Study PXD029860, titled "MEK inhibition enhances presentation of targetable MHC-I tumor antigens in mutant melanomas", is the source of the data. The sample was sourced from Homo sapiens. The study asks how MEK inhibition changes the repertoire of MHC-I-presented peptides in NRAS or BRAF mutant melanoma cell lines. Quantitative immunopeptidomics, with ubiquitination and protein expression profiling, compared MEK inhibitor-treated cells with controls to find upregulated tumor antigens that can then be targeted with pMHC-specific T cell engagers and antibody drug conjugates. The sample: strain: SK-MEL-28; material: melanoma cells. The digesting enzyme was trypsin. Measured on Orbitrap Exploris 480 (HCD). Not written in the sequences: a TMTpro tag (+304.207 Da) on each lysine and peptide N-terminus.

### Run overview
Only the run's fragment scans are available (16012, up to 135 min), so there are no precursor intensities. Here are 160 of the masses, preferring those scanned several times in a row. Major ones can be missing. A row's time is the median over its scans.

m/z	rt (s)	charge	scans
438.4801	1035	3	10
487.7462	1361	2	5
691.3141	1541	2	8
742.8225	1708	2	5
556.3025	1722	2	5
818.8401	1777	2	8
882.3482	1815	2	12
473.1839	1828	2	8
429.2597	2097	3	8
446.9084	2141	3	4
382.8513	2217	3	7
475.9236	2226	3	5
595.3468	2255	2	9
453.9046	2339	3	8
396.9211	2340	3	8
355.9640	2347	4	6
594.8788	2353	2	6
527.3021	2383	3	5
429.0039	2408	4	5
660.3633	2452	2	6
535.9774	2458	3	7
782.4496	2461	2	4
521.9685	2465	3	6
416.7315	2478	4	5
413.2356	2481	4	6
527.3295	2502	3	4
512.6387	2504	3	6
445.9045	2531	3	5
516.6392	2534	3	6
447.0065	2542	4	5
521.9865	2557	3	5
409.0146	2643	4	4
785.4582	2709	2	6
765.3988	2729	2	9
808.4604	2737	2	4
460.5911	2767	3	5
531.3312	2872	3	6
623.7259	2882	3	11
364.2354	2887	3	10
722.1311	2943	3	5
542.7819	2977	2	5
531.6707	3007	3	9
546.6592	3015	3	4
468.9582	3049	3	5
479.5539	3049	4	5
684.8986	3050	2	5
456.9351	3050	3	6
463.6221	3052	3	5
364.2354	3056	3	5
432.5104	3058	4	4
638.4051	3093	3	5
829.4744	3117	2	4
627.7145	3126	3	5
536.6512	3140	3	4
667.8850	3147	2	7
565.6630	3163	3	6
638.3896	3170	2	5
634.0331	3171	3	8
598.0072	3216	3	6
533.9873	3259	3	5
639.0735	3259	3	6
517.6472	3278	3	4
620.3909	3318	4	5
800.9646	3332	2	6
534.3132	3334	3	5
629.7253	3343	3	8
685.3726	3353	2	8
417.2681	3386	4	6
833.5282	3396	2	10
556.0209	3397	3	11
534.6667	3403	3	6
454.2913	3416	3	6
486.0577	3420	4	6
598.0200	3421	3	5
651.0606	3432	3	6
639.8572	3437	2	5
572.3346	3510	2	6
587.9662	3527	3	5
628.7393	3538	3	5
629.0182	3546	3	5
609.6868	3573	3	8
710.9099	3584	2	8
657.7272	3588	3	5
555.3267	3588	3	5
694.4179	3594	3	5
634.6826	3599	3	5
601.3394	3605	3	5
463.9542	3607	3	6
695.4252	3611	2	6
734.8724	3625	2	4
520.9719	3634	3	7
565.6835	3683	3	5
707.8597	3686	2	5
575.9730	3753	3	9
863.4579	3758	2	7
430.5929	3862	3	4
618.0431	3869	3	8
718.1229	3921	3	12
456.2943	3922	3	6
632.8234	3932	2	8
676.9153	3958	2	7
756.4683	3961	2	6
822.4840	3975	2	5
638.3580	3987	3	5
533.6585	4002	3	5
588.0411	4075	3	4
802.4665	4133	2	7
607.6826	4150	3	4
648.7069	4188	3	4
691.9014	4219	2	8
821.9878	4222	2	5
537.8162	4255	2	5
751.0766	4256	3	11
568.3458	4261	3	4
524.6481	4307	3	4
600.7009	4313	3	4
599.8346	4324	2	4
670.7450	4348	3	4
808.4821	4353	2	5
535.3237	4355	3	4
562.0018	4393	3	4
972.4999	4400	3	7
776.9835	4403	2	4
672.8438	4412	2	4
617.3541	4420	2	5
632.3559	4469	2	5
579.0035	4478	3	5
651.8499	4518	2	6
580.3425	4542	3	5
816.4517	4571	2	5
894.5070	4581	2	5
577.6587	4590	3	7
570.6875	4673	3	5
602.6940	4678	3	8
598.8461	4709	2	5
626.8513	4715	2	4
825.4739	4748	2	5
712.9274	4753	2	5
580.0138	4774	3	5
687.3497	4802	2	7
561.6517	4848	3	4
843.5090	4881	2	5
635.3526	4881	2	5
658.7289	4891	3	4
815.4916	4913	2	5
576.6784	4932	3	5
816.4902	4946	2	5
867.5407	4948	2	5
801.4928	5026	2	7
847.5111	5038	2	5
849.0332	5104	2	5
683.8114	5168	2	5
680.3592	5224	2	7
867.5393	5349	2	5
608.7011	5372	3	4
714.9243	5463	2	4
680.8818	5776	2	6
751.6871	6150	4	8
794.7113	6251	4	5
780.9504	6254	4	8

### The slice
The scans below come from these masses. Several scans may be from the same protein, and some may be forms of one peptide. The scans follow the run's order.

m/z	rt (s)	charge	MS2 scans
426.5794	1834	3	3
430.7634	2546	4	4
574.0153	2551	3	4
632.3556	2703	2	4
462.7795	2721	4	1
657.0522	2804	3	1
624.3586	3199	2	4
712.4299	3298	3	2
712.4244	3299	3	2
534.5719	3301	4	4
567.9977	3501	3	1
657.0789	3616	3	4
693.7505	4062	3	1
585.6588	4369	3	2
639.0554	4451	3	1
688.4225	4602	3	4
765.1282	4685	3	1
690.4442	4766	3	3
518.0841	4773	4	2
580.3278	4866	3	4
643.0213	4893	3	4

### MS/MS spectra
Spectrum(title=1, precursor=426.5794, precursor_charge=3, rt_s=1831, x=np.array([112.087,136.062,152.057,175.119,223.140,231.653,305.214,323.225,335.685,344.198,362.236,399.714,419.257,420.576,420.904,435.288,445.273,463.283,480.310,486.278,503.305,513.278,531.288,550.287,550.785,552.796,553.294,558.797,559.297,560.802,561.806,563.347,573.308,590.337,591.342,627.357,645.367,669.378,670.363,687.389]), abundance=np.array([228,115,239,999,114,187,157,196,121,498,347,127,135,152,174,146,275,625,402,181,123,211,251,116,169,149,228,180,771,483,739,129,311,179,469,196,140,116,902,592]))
Putative peptide: GTQPSTARR (99%)
Explained peaks: 112.09: imm(R-NH3); 175.12: y1; 305.21: whole tag; 335.69: y6-NH3^2; 344.20: y6^2; 362.24: b1; 399.71: y7-NH3^2; 420.58: precursor-H2O^3; 420.90: precursor-NH3^3; 435.29: a2; 445.27: b2-H2O; 463.28: b2; 486.28: y4-NH3; 503.31: y4; 513.28: int(PSTAR); 563.35: a3; 573.31: y5-NH3; 590.34: y5; 591.34: b3; 669.38: y6-H2O; 670.36: y6-NH3; 687.39: y6

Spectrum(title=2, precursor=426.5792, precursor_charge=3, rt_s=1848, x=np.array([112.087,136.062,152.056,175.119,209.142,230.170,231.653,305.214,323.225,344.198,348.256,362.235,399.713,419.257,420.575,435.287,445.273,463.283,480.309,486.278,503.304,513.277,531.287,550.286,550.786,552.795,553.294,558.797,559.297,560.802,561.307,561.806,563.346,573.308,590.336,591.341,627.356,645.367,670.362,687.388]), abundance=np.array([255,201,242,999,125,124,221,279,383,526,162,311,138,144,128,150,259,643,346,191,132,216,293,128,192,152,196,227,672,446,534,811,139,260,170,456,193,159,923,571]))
The same precursor as scan 1 and at about the same time. The peaks in common include that scan's b1, b2, b3, y1, y4, y5, y6 and y6^2.
Putative peptide: GTQPSTARR (99%)
Explained peaks: 112.09: imm(R-NH3); 175.12: y1; 305.21: whole tag; 344.20: y6^2; 362.24: b1; 399.71: y7-NH3^2; 420.58: precursor-H2O^3; 435.29: a2; 445.27: b2-H2O; 463.28: b2; 486.28: y4-NH3; 503.30: y4; 513.28: int(PSTAR); 563.35: a3; 573.31: y5-NH3; 590.34: y5; 591.34: b3; 670.36: y6-NH3; 687.39: y6

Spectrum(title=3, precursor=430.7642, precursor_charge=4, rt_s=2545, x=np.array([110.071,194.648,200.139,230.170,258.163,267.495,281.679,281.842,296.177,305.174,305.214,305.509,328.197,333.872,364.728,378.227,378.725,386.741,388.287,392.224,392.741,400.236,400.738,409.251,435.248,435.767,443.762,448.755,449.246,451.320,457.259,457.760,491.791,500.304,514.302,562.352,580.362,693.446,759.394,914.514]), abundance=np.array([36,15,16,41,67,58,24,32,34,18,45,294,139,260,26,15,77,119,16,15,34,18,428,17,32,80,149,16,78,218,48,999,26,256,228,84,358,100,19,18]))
Putative peptide: RTTHNIIEK (99%)
Explained peaks: 110.07: imm(H); 267.50: b4^3; 281.68: y2-H2O^2; 305.21: whole tag; 305.51: b5^3; 392.22: b4-NH3^2; 400.74: b4^2; 448.76: b5-H2O^2; 449.25: b5-NH3^2; 451.32: y1; 457.76: b5^2; 514.30: b6^2; 562.35: y2-H2O; 580.36: y2; 693.45: y3; 914.51: b5

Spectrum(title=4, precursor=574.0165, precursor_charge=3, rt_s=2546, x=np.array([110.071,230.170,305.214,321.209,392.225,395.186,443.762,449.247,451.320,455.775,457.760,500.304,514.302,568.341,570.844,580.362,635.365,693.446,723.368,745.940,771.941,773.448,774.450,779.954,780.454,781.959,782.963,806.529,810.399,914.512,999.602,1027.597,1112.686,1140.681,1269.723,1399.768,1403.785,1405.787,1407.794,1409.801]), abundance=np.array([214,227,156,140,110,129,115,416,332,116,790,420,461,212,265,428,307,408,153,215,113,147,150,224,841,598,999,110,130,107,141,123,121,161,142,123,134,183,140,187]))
The same neutral mass as scan 3, in a different charge state and at about the same time. Recurring here: scan 3's b5, b5^2, b6^2, y1, y2 and y3.
Putative peptide: RTTHNIIEK (95%)
Explained peaks: 110.07: imm(H); 305.21: whole tag; 392.23: b4-NH3^2; 449.25: b5-NH3^2; 451.32: y1; 457.76: b5^2; 514.30: b6^2; 568.34: precursor-NH3^3; 570.84: b7^2; 580.36: y2; 635.37: b8^2; 693.45: y3; 806.53: y4; 914.51: b5; 999.60: a6; 1027.60: b6; 1112.69: a7; 1140.68: b7; 1269.72: b8

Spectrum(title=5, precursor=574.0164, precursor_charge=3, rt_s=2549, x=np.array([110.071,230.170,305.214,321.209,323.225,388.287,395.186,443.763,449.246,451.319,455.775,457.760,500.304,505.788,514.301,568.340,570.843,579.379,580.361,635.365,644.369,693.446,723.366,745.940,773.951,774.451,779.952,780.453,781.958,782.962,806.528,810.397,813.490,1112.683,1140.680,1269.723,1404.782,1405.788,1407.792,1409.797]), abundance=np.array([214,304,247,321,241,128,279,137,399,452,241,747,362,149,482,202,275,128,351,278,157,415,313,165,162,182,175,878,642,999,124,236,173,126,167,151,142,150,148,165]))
Same precursor as scan 4 and at about the same time. Shared peaks include scan 4's b7, b7^2, b8, b8^2, y1, y2, y3 and y4.
Putative peptide: RTTHNIIEK (95%)
Explained peaks: 110.07: imm(H); 305.21: whole tag; 449.25: b5-NH3^2; 451.32: y1; 457.76: b5^2; 505.79: b6-NH3^2; 514.30: b6^2; 568.34: precursor-NH3^3; 570.84: b7^2; 580.36: y2; 635.37: b8^2; 693.45: y3; 806.53: y4; 1112.68: a7; 1140.68: b7; 1269.72: b8

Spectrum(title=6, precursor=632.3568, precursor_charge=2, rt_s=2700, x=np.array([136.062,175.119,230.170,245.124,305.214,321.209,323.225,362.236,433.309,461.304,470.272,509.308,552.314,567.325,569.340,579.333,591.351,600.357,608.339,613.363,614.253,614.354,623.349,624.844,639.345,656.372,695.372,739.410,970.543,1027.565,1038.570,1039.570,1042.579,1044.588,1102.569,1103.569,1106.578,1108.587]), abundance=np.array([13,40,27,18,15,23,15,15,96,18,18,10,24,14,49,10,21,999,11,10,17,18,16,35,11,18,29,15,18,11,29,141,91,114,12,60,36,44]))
Putative peptide: GVM[Oxidation]SPPLSR (85%)
Explained peaks: 175.12: y1; 245.12: y2-NH3; 305.21: whole tag; 362.24: b1; 433.31: a2; 461.30: b2; 552.31: y5-NH3; 569.34: y5; 600.36: precursor-CH4SO^2; 608.34: b3; 623.35: precursor-H2O^2; 639.35: y6-NH3; 656.37: y6; 695.37: b4; 739.41: y7-CH4SO

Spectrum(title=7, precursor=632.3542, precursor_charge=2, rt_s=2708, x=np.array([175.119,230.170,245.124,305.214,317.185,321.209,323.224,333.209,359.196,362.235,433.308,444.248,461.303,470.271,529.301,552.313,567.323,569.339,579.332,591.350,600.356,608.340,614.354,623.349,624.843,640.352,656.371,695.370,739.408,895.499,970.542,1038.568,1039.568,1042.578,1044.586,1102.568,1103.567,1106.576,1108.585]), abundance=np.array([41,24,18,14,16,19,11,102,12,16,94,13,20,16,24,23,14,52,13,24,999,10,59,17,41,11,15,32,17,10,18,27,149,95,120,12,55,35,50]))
The same precursor as scan 6 and at about the same time. The peaks in common include scan 6's b1, b2, b3, b4, y1, y5 and y6.
Putative peptide: GVM[Oxidation]SPPLSR (80%)
Explained peaks: 175.12: y1; 245.12: y2-NH3; 305.21: whole tag; 362.24: b1; 433.31: a2; 461.30: b2; 552.31: y5-NH3; 569.34: y5; 600.36: precursor-CH4SO^2; 608.34: b3; 623.35: precursor-H2O^2; 656.37: y6; 695.37: b4; 739.41: y7-CH4SO

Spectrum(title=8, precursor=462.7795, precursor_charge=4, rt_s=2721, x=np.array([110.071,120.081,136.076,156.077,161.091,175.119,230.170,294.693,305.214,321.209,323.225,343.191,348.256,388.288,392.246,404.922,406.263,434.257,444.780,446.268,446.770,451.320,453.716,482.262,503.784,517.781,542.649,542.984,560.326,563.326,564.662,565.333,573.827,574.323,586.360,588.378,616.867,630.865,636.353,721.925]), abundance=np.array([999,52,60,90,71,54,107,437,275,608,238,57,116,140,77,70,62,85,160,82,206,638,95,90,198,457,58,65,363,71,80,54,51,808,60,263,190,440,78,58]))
Putative peptide: TTEGRNALIHK (99%)
Explained peaks: 110.07: imm(H); 294.69: y2^2; 305.21: whole tag; 404.92: y8^3; 406.26: b1; 451.32: y1; 482.26: b6^2; 517.78: b7^2; 574.32: b8^2; 588.38: y2; 630.87: b9^2; 636.35: b3; 721.93: y10^2

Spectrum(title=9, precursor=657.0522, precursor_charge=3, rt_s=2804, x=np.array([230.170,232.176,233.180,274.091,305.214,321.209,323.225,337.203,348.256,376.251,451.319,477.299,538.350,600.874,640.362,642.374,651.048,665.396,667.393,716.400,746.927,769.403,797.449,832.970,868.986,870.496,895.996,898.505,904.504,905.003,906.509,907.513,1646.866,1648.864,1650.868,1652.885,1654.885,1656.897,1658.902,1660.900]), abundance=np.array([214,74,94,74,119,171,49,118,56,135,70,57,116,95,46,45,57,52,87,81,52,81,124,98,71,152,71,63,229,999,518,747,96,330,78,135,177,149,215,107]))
Putative peptide: ATYETKESK (99%)
Explained peaks: 305.21: whole tag; 348.26: a1; 376.25: b1; 451.32: y1; 477.30: b2; 538.35: y2; 600.87: y5^2; 640.36: b3; 651.05: precursor-H2O^3; 665.40: y6^2; 667.39: y3; 716.40: b7^2; 746.93: y7^2; 769.40: b4; 797.45: y8^2

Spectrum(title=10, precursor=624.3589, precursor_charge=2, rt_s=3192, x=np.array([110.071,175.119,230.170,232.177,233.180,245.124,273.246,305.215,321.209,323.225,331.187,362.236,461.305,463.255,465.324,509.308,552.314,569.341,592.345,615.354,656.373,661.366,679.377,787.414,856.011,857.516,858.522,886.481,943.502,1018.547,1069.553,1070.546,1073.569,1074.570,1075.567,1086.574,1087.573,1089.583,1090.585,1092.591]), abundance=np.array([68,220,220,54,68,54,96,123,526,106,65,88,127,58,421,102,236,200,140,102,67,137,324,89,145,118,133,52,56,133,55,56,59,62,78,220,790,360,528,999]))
Compared with scan 6, this peptide measures about 16.00 Da lighter. Shared peaks include that scan's b1, b2, y1, y5 and y6. Moved by the same mass: scan 6's b3 to 592.35, b4 to 679.38.
Putative peptide: GVMSPPLSR (99%)
Explained peaks: 175.12: y1; 245.12: y2-NH3; 305.22: whole tag; 362.24: b1; 461.31: b2; 552.31: y5-NH3; 569.34: y5; 592.35: b3; 615.35: precursor-H2O^2; 656.37: y6; 661.37: b4-H2O; 679.38: b4; 787.41: y7; 886.48: y8

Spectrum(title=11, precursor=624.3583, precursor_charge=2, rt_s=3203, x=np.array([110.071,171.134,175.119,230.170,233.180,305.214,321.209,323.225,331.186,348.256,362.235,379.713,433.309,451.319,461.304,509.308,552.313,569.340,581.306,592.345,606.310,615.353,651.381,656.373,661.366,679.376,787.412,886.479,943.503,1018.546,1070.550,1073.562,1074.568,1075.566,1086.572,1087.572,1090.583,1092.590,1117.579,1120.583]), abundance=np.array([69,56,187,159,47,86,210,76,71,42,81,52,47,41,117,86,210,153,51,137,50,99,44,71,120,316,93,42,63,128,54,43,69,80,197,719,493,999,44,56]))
The same precursor as scan 10 and at about the same time. The peaks in common include that scan's b2, b3, b4, y1, y5, y6, y7 and y8.
Putative peptide: GVMSPPLSR (99%)
Explained peaks: 175.12: y1; 305.21: whole tag; 362.24: b1; 433.31: a2; 461.30: b2; 552.31: y5-NH3; 569.34: y5; 592.35: b3; 615.35: precursor-H2O^2; 651.38: a4; 656.37: y6; 661.37: b4-H2O; 679.38: b4; 787.41: y7; 886.48: y8

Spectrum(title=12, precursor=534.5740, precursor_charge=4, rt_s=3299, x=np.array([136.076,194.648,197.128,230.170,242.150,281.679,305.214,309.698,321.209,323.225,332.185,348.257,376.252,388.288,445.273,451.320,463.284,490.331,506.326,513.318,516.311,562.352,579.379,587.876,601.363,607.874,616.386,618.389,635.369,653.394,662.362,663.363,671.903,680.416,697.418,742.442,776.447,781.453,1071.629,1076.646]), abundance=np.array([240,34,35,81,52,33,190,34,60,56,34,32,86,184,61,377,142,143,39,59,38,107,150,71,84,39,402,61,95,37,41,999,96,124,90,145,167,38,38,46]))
Putative peptide: ASAELQGKYQK (99%)
Explained peaks: 136.08: imm(Y); 242.15: int(LQ); 281.68: y2-NH3^2; 305.21: whole tag; 348.26: a1; 376.25: b1; 445.27: b2-H2O; 451.32: y1; 463.28: b2; 490.33: int(GK); 506.33: a3; 516.31: b3-H2O; 562.35: y2-NH3; 579.38: y2; 587.88: y4^2; 607.87: y5-NH3^2; 616.39: y5^2; 618.39: int(QGK); 635.37: a4; 653.39: int(GKY); 663.36: b4; 671.90: y6-NH3^2; 680.42: y6^2; 697.42: b8^2; 742.44: y3; 776.45: b5; 781.45: int(QGKY)

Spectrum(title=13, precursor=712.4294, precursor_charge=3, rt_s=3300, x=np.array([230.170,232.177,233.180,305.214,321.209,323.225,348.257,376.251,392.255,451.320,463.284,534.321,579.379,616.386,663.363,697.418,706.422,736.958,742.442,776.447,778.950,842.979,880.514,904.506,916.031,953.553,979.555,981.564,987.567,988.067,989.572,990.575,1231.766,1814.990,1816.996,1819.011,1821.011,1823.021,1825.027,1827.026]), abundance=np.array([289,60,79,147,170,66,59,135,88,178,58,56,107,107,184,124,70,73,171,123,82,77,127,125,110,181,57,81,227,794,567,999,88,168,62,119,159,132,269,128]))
The same neutral mass as scan 12, at another charge and at about the same time. Shared peaks include that scan's b2, b4, b5, b8^2, y1, y2, y3 and y5^2.
Putative peptide: ASAELQGKYQK (99%)
Explained peaks: 305.21: whole tag; 348.26: a1; 376.25: b1; 451.32: y1; 463.28: b2; 534.32: b3; 579.38: y2; 616.39: y5^2; 663.36: b4; 697.42: b8^2; 706.42: precursor-H2O^3; 736.96: y7^2; 742.44: y3; 776.45: b5; 778.95: b9^2; 842.98: b10^2; 880.51: y10^2; 904.51: b6; 1231.77: y5

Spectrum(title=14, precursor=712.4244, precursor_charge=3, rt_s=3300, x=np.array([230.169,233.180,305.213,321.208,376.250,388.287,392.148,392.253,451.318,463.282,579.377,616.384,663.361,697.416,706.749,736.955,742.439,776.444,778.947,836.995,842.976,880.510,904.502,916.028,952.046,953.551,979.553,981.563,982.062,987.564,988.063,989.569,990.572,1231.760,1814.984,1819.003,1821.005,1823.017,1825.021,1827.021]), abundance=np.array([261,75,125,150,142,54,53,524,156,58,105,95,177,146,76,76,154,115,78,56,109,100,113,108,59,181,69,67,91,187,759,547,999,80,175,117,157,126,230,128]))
The same precursor as scan 13 and at about the same time. Shared peaks include scan 13's b10^2, y1, y2, y3, y5, y5^2, y7^2 and y10^2.
Putative peptide: ASAELQGKYQK (99%)
Explained peaks: 305.21: whole tag; 376.25: b1; 451.32: y1; 463.28: b2; 579.38: y2; 616.38: y5^2; 663.36: b4; 697.42: b8^2; 706.75: precursor-NH3^3; 736.96: y7^2; 742.44: y3; 776.44: b5; 778.95: b9^2; 837.00: y9^2; 842.98: b10^2; 880.51: y10^2; 904.50: b6; 1231.76: y5

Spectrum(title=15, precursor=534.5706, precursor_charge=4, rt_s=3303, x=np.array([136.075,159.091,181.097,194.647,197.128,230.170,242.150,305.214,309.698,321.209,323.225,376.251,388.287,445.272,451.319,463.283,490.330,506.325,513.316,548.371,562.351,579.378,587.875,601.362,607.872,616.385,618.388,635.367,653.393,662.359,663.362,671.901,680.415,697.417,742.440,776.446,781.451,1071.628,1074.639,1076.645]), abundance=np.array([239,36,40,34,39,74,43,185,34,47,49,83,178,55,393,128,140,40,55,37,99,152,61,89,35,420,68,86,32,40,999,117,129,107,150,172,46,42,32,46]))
Same neutral mass as scan 14, in a different charge state and at about the same time. The peaks in common include scan 14's b2, b4, b5, b8^2, y1, y2, y3 and y5^2.
Putative peptide: ASAELQGKYQK (99%)
Explained peaks: 136.08: imm(Y); 242.15: int(LQ); 305.21: whole tag; 376.25: b1; 445.27: b2-H2O; 451.32: y1; 463.28: b2; 490.33: int(GK); 506.33: a3; 562.35: y2-NH3; 579.38: y2; 587.88: y4^2; 607.87: y5-NH3^2; 616.39: y5^2; 618.39: int(QGK); 635.37: a4; 653.39: int(GKY); 663.36: b4; 671.90: y6-NH3^2; 680.42: y6^2; 697.42: b8^2; 742.44: y3; 776.45: b5; 781.45: int(QGKY)

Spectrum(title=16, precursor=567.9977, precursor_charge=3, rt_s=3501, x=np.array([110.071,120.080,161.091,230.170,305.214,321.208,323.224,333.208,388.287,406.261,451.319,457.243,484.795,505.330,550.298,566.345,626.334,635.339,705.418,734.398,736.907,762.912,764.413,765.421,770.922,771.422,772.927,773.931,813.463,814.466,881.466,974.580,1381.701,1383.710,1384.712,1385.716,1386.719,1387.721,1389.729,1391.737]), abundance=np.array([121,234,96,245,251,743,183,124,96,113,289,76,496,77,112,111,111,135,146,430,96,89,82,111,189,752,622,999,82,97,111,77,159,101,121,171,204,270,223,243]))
Putative peptide: TVNDFVRDK (99%)
Explained peaks: 120.08: imm(F); 305.21: whole tag; 406.26: b1; 451.32: y1; 484.80: y5^2; 505.33: b2; 566.35: y2; 626.33: b8^2; 705.42: y3-NH3; 734.40: b4; 881.47: b5

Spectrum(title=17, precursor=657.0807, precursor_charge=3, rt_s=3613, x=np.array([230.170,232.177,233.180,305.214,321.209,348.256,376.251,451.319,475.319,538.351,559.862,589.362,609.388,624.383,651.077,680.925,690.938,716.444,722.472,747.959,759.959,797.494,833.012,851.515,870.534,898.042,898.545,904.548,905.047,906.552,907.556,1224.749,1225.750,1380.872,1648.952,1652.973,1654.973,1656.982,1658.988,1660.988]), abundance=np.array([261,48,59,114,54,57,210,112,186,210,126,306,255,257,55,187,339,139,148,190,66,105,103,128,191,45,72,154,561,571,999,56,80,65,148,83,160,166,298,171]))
Putative peptide: AVNPKEIASK (99%)
Explained peaks: 305.21: whole tag; 348.26: a1; 376.25: b1; 451.32: y1; 475.32: b2; 538.35: y2; 559.86: b5^2; 589.36: b3; 609.39: y3; 624.38: b6^2; 651.08: precursor-H2O^3; 680.93: b7^2; 690.94: y7^2; 716.44: b8^2; 722.47: y4; 747.96: y8^2; 759.96: b9^2; 797.49: y9^2; 851.52: y5; 1380.87: y7

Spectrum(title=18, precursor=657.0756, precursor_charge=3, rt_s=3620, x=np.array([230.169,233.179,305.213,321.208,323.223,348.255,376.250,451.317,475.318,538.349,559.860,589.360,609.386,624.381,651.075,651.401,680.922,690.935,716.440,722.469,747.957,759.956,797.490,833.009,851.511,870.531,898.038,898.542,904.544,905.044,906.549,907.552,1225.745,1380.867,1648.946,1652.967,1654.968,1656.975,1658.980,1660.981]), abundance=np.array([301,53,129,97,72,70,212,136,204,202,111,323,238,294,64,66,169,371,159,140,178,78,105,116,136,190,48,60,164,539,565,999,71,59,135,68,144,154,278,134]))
Same precursor as scan 17 and at about the same time. Shared peaks include that scan's y2, y3, y4, y5, y7, y7^2, y8^2 and y9^2.
Putative peptide: AVNPKEIASK (90%)
Explained peaks: 305.21: whole tag; 348.26: a1; 376.25: b1; 451.32: y1; 475.32: b2; 538.35: y2; 559.86: b5^2; 589.36: b3; 609.39: y3; 624.38: b6^2; 651.08: precursor-H2O^3; 651.40: precursor-NH3^3; 680.92: b7^2; 690.94: y7^2; 716.44: b8^2; 722.47: y4; 747.96: y8^2; 759.96: b9^2; 797.49: y9^2; 851.51: y5; 1380.87: y7

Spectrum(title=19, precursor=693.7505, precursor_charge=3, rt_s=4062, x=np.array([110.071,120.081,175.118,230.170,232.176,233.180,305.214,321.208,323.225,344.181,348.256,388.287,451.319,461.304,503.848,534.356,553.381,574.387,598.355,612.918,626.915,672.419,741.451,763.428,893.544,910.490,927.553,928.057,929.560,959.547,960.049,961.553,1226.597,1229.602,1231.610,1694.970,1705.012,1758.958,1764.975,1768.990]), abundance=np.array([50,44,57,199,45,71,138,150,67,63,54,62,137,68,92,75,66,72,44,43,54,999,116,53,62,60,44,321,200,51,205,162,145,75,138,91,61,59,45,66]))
Putative peptide: GVIKVFNDM[Oxidation]K (99%)
Explained peaks: 120.08: imm(F); 305.21: whole tag; 451.32: y1; 461.30: b2; 503.85: b4^2; 534.36: y2-CH4SO; 553.38: b5^2; 574.39: b3; 598.36: y2; 626.92: b6^2; 672.42: precursor-CH4SO^3; 741.45: b8^2; 763.43: y4-CH4SO; 910.49: y5-CH4SO

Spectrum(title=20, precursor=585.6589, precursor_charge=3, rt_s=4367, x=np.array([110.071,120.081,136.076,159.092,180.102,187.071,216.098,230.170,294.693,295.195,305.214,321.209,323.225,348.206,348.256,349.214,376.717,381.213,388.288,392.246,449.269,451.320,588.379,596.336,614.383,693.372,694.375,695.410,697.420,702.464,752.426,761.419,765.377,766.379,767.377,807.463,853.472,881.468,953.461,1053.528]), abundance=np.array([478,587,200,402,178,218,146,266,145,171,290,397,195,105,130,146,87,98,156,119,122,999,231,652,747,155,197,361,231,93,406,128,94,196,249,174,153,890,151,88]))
Putative peptide: GSFVGELM[Oxidation]YK (98%)
Explained peaks: 120.08: imm(F); 136.08: imm(Y); 187.07: int(GE); 305.21: whole tag; 349.21: y3-CH4SO^2; 381.21: y3^2; 449.27: b2; 451.32: y1; 596.34: b3; 614.38: y2; 695.41: b4; 697.42: y3-CH4SO; 752.43: b5; 761.42: y3; 853.47: a6; 881.47: b6

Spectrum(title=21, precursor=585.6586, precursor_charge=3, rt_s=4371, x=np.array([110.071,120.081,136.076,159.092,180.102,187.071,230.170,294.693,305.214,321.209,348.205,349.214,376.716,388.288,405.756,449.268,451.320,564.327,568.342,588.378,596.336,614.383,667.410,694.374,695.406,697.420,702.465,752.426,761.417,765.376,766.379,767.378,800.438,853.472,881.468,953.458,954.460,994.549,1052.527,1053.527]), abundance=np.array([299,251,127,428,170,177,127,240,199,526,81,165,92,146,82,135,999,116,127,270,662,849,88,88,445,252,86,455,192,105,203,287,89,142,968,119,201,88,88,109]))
Same precursor as scan 20 and at about the same time. Recurring here: that scan's b2, b3, b4, b5, b6, y1, y2 and y3.
Putative peptide: GSFVGELM[Oxidation]YK (99%)
Explained peaks: 120.08: imm(F); 136.08: imm(Y); 187.07: int(GE); 305.21: whole tag; 449.27: b2; 451.32: y1; 564.33: precursor-CH4SO^3; 568.34: a3; 596.34: b3; 614.38: y2; 667.41: a4; 695.41: b4; 697.42: y3-CH4SO; 752.43: b5; 761.42: y3; 853.47: a6; 881.47: b6; 994.55: b7

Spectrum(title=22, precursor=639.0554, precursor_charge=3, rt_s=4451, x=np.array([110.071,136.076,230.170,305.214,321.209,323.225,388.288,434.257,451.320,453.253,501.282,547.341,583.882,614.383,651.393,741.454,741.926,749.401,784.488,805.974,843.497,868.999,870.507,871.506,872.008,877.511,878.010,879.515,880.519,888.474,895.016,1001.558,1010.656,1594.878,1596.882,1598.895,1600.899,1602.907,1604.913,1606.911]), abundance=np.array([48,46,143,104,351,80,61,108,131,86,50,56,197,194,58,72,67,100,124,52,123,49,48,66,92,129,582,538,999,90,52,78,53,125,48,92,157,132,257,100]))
Putative peptide: EISDRLIGIYK (99%)
Explained peaks: 136.08: imm(Y); 305.21: whole tag; 434.26: b1; 451.32: y1; 453.25: b5^2; 501.28: b6-NH3^2; 547.34: b2; 583.88: y7^2; 614.38: y2; 651.39: b9^2; 741.45: y10^2; 749.40: b4; 784.49: y4; 888.47: b5-NH3; 1001.56: b6-NH3; 1010.66: y6

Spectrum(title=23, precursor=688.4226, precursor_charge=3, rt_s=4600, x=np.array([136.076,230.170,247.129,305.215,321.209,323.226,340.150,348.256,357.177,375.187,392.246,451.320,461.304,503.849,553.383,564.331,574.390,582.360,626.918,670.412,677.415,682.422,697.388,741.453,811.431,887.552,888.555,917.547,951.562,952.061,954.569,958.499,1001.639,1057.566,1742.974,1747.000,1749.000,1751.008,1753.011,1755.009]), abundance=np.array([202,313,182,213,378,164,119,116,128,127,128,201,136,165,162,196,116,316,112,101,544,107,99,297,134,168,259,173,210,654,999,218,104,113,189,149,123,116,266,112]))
Relative to scan 19, the neutral mass is about 15.98 Da lighter. Recurring here: that scan's b2, b3, b4^2, b5^2, b6^2, b8^2 and y1. Moved by the same mass: that scan's y2 to 582.36.
Putative peptide: GVIKVFNDMK (99%)
Explained peaks: 305.22: whole tag; 451.32: y1; 461.30: b2; 503.85: b4^2; 553.38: b5^2; 574.39: b3; 582.36: y2; 626.92: b6^2; 682.42: precursor-H2O^3; 697.39: y3; 741.45: b8^2; 811.43: y4; 958.50: y5; 1057.57: y6

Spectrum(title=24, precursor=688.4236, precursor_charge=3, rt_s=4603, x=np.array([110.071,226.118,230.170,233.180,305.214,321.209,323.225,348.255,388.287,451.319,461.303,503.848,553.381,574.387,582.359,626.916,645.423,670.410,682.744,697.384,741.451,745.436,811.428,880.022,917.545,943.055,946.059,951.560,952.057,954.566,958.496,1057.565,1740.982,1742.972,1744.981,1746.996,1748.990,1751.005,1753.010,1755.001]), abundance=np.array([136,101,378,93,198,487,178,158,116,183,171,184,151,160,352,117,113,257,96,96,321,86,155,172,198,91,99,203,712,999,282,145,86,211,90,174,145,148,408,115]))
The same precursor as scan 23 and at about the same time. Recurring here: scan 23's b6^2, b8^2, y1, y2, y3, y4, y5 and y6.
Putative peptide: GVIKVFNDMK (99%)
Explained peaks: 305.21: whole tag; 451.32: y1; 461.30: b2; 503.85: b4^2; 553.38: b5^2; 574.39: b3; 582.36: y2; 626.92: b6^2; 682.74: precursor-NH3^3; 697.38: y3; 741.45: b8^2; 745.44: y7^2; 811.43: y4; 958.50: y5; 1057.57: y6

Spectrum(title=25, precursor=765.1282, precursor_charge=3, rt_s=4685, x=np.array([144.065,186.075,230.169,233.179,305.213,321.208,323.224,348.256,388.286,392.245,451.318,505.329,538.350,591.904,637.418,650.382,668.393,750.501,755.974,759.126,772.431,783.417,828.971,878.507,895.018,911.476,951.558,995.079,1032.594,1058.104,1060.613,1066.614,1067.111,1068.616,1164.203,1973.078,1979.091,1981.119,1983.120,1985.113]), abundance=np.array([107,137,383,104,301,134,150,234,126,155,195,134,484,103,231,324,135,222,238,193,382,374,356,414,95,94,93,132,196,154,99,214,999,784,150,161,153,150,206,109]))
Putative peptide: SLYDQAEKLVSK (99%)
Explained peaks: 305.21: whole tag; 392.25: b1; 451.32: y1; 505.33: b2; 538.35: y2; 591.90: y5^2; 637.42: y3; 650.38: b3-H2O; 668.39: b3; 750.50: y4; 755.97: y8^2; 772.43: b8^2; 783.42: b4; 828.97: b9^2; 878.51: b10^2; 895.02: y10^2; 911.48: b5; 951.56: y11^2

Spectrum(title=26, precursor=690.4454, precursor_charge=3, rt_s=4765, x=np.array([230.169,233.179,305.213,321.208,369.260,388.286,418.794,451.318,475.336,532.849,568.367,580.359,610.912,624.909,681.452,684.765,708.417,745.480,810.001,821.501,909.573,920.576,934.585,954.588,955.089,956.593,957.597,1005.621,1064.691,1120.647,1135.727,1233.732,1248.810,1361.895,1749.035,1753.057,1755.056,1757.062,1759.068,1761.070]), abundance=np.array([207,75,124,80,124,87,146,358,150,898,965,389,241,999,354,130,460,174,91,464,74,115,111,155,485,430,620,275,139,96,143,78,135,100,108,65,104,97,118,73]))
Putative peptide: KVLDAIIQEK (99%)
Explained peaks: 305.21: whole tag; 369.26: b1^2; 418.79: b2^2; 451.32: y1; 475.34: b3^2; 532.85: b4^2; 568.37: b5^2; 580.36: y2; 624.91: b6^2; 681.45: b7^2; 684.77: precursor-NH3^3; 708.42: y3; 745.48: b8^2; 810.00: b9^2; 821.50: y4; 934.59: y5; 1005.62: y6; 1064.69: b4; 1120.65: y7; 1135.73: b5; 1233.73: y8; 1248.81: b6; 1361.90: b7

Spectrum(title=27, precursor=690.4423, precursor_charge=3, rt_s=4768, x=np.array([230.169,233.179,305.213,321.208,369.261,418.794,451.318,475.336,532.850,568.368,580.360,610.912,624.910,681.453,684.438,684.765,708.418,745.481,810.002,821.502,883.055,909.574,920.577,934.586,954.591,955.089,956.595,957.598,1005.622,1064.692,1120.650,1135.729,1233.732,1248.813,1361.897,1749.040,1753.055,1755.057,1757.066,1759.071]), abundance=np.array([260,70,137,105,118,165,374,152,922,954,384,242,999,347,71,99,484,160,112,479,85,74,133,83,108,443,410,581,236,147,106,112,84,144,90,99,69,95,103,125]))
The same precursor as scan 26 and at about the same time. The peaks in common include scan 26's y1, y2, y3, y4, y5, y6, y7 and y8.
Putative peptide: KVLDAIIQEK (99%)
Explained peaks: 305.21: whole tag; 369.26: b1^2; 418.79: b2^2; 451.32: y1; 475.34: b3^2; 532.85: b4^2; 568.37: b5^2; 580.36: y2; 624.91: b6^2; 681.45: b7^2; 684.44: precursor-H2O^3; 684.77: precursor-NH3^3; 708.42: y3; 745.48: b8^2; 810.00: b9^2; 821.50: y4; 934.59: y5; 1005.62: y6; 1064.69: b4; 1120.65: y7; 1135.73: b5; 1233.73: y8; 1248.81: b6; 1361.90: b7

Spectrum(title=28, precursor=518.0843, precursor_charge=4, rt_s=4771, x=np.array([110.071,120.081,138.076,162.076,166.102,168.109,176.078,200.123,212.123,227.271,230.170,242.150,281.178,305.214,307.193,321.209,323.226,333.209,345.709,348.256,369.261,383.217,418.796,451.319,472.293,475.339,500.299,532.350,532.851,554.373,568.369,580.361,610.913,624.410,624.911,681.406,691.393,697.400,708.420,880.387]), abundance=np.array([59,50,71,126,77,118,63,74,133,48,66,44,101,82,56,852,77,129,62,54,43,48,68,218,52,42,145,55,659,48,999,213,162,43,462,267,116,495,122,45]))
Same neutral mass as scan 27, in a different charge state and at about the same time. Shared peaks include scan 27's b2^2, b3^2, b4^2, b5^2, b6^2, y1, y2 and y3.
Putative peptide: KVLDAIIQEK (99%)
Explained peaks: 242.15: int(IQ); 305.21: whole tag; 345.71: y3-H2O^2; 369.26: b1^2; 418.80: b2^2; 451.32: y1; 475.34: b3^2; 532.85: b4^2; 568.37: b5^2; 580.36: y2; 624.91: b6^2; 691.39: y3-NH3; 708.42: y3

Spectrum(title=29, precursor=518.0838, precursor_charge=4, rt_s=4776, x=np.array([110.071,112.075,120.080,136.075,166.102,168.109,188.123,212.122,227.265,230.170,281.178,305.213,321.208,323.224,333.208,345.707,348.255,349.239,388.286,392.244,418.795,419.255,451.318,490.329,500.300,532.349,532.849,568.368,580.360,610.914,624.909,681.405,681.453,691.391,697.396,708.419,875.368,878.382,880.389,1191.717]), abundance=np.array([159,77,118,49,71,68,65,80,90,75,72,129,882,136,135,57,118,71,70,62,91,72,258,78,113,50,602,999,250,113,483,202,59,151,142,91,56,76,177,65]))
Same neutral mass as scan 27, in a different charge state and at about the same time. Recurring here: that scan's b2^2, b4^2, b5^2, b6^2, b7^2, y1, y2 and y3.
Putative peptide: KVLDAIIQEK (99%)
Explained peaks: 305.21: whole tag; 345.71: y3-H2O^2; 418.80: b2^2; 451.32: y1; 532.85: b4^2; 568.37: b5^2; 580.36: y2; 624.91: b6^2; 681.45: b7^2; 691.39: y3-NH3; 708.42: y3

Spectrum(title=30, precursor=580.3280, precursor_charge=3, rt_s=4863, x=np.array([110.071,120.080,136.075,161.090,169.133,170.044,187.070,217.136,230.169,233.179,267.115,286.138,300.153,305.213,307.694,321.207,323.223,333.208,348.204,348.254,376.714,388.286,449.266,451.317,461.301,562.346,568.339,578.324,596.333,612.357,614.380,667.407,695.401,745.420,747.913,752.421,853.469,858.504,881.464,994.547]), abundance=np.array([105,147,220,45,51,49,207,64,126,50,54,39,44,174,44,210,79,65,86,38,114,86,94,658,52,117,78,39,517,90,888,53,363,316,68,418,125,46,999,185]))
Relative to scan 21, the neutral mass is about 15.99 Da lighter. Recurring here: scan 21's b2, b3, b4, b5, b6, b7, y1 and y2. Shifted by that mass: that scan's y3 to 745.42.
Putative peptide: GSFVGELMYK (99%)
Explained peaks: 120.08: imm(F); 136.08: imm(Y); 187.07: int(GE); 286.14: int(VGE); 300.15: int(GEL); 305.21: whole tag; 307.69: y2^2; 449.27: b2; 451.32: y1; 568.34: a3; 578.32: b3-H2O; 596.33: b3; 614.38: y2; 667.41: a4; 695.40: b4; 745.42: y3; 752.42: b5; 853.47: a6; 858.50: y4; 881.46: b6; 994.55: b7

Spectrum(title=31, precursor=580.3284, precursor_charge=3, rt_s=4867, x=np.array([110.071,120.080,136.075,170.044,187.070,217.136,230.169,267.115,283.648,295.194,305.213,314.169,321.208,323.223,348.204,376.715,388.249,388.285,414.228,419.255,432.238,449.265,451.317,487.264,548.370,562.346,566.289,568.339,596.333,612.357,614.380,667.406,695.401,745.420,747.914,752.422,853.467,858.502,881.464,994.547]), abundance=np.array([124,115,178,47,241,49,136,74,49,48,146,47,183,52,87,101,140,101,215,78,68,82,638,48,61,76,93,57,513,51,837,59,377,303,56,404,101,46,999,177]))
The same precursor as scan 30 and at about the same time. The peaks in common include that scan's b4, b5, b6, b7, y1, y2, y3 and y4.
Putative peptide: GSFVGELMYK (99%)
Explained peaks: 120.08: imm(F); 136.08: imm(Y); 187.07: int(GE); 305.21: whole tag; 449.27: b2; 451.32: y1; 568.34: a3; 596.33: b3; 614.38: y2; 667.41: a4; 695.40: b4; 745.42: y3; 752.42: b5; 853.47: a6; 858.50: y4; 881.46: b6; 994.55: b7

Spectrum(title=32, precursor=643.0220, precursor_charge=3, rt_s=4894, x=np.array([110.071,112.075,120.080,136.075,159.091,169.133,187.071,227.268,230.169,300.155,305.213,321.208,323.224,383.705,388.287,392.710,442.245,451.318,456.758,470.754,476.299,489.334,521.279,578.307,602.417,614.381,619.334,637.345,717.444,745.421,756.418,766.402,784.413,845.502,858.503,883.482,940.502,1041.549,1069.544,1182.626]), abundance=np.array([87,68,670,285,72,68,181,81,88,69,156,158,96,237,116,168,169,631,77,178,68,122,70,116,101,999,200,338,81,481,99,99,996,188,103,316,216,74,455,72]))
Against scan 31, the neutral mass is about 188.08 Da heavier. Recurring here: scan 31's y1, y2, y3 and y4. Shifted by that mass: scan 31's b2 to 637.35 (b4 here), b3 to 784.41 (b5 here), b4 to 883.48 (b6 here), b5 to 940.50 (b7 here), b6 to 1069.54 (b8 here).
Putative peptide: STGSFVGELMYK (99%)
Explained peaks: 120.08: imm(F); 136.08: imm(Y); 187.07: int(GE); 300.16: int(GEL); 305.21: whole tag; 451.32: y1; 614.38: y2; 619.33: b4-H2O; 637.35: b4; 745.42: y3; 756.42: a5; 766.40: b5-H2O; 784.41: b5; 858.50: y4; 883.48: b6; 940.50: b7; 1041.55: a8; 1069.54: b8; 1182.63: b9

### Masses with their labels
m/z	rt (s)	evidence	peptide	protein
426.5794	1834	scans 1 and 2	GTQPSTARR	SMC4
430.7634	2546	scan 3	RTTHNIIEK	SREBF2
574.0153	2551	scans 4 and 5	RTTHNIIEK	SREBF2
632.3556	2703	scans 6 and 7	GVM[Oxidation]SPPLSR	SREBF2
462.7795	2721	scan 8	TTEGRNALIHK	DHX9
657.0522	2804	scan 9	ATYETKESK	CFL1 (or a close relative)
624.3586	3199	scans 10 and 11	GVMSPPLSR	SREBF2
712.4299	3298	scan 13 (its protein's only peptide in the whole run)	ASAELQGKYQK	PPP1R21 (rests on one peptide)
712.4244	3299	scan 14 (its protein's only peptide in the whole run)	ASAELQGKYQK	PPP1R21 (rests on one peptide)
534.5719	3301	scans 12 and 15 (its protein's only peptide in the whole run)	ASAELQGKYQK	PPP1R21 (rests on one peptide)
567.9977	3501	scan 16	TVNDFVRDK	SLC25A13 (or a close relative)
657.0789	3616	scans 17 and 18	AVNPKEIASK	SMC4
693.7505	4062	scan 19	GVIKVFNDM[Oxidation]K	CFL1
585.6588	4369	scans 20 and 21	GSFVGELM[Oxidation]YK	SLC25A13
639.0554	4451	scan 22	EISDRLIGIYK	SMC4
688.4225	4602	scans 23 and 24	GVIKVFNDMK	CFL1
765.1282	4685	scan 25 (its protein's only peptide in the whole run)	SLYDQAEKLVSK	PSMD3 (rests on one peptide)
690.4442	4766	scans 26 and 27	KVLDAIIQEK	SMC4
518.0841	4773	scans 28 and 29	KVLDAIIQEK	SMC4
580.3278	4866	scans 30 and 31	GSFVGELMYK	SLC25A13
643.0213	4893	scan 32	STGSFVGELMYK	SLC25A13

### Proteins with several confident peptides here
- Scans 1, 2, 17, 18, 22, 26, 27, 28 and 29: 4 peptides of Structural maintenance of chromosomes protein 4 (SMC4, Q9NTJ3). These scans cover residues 5-13, 598-607, 1257-1267 and 1276-1285 of its 1288 residues.
- Scans 3, 4, 5, 6, 10 and 11: 2 peptides of Sterol regulatory element-binding protein 2 (SREBF2, Q12772). These scans cover residues 332-340 and 852-860 of its 1141 residues. Scan 7 may belong here too.
- Scans 9, 19, 23 and 24: 2 peptides of Cofilin-1 (CFL1, P23528). These scans cover residues 10-19 and 87-95 of its 166 residues. 1 of the peptides could also come from a close relative.
- Scans 16, 20, 21, 30, 31 and 32: 3 peptides of Electrogenic aspartate/glutamate antiporter SLC25A13, mitochondrial (SLC25A13, Q9UJS0). These scans cover residues 361-372 and 410-418 of its 675 residues. 1 of the peptides could also come from a close relative.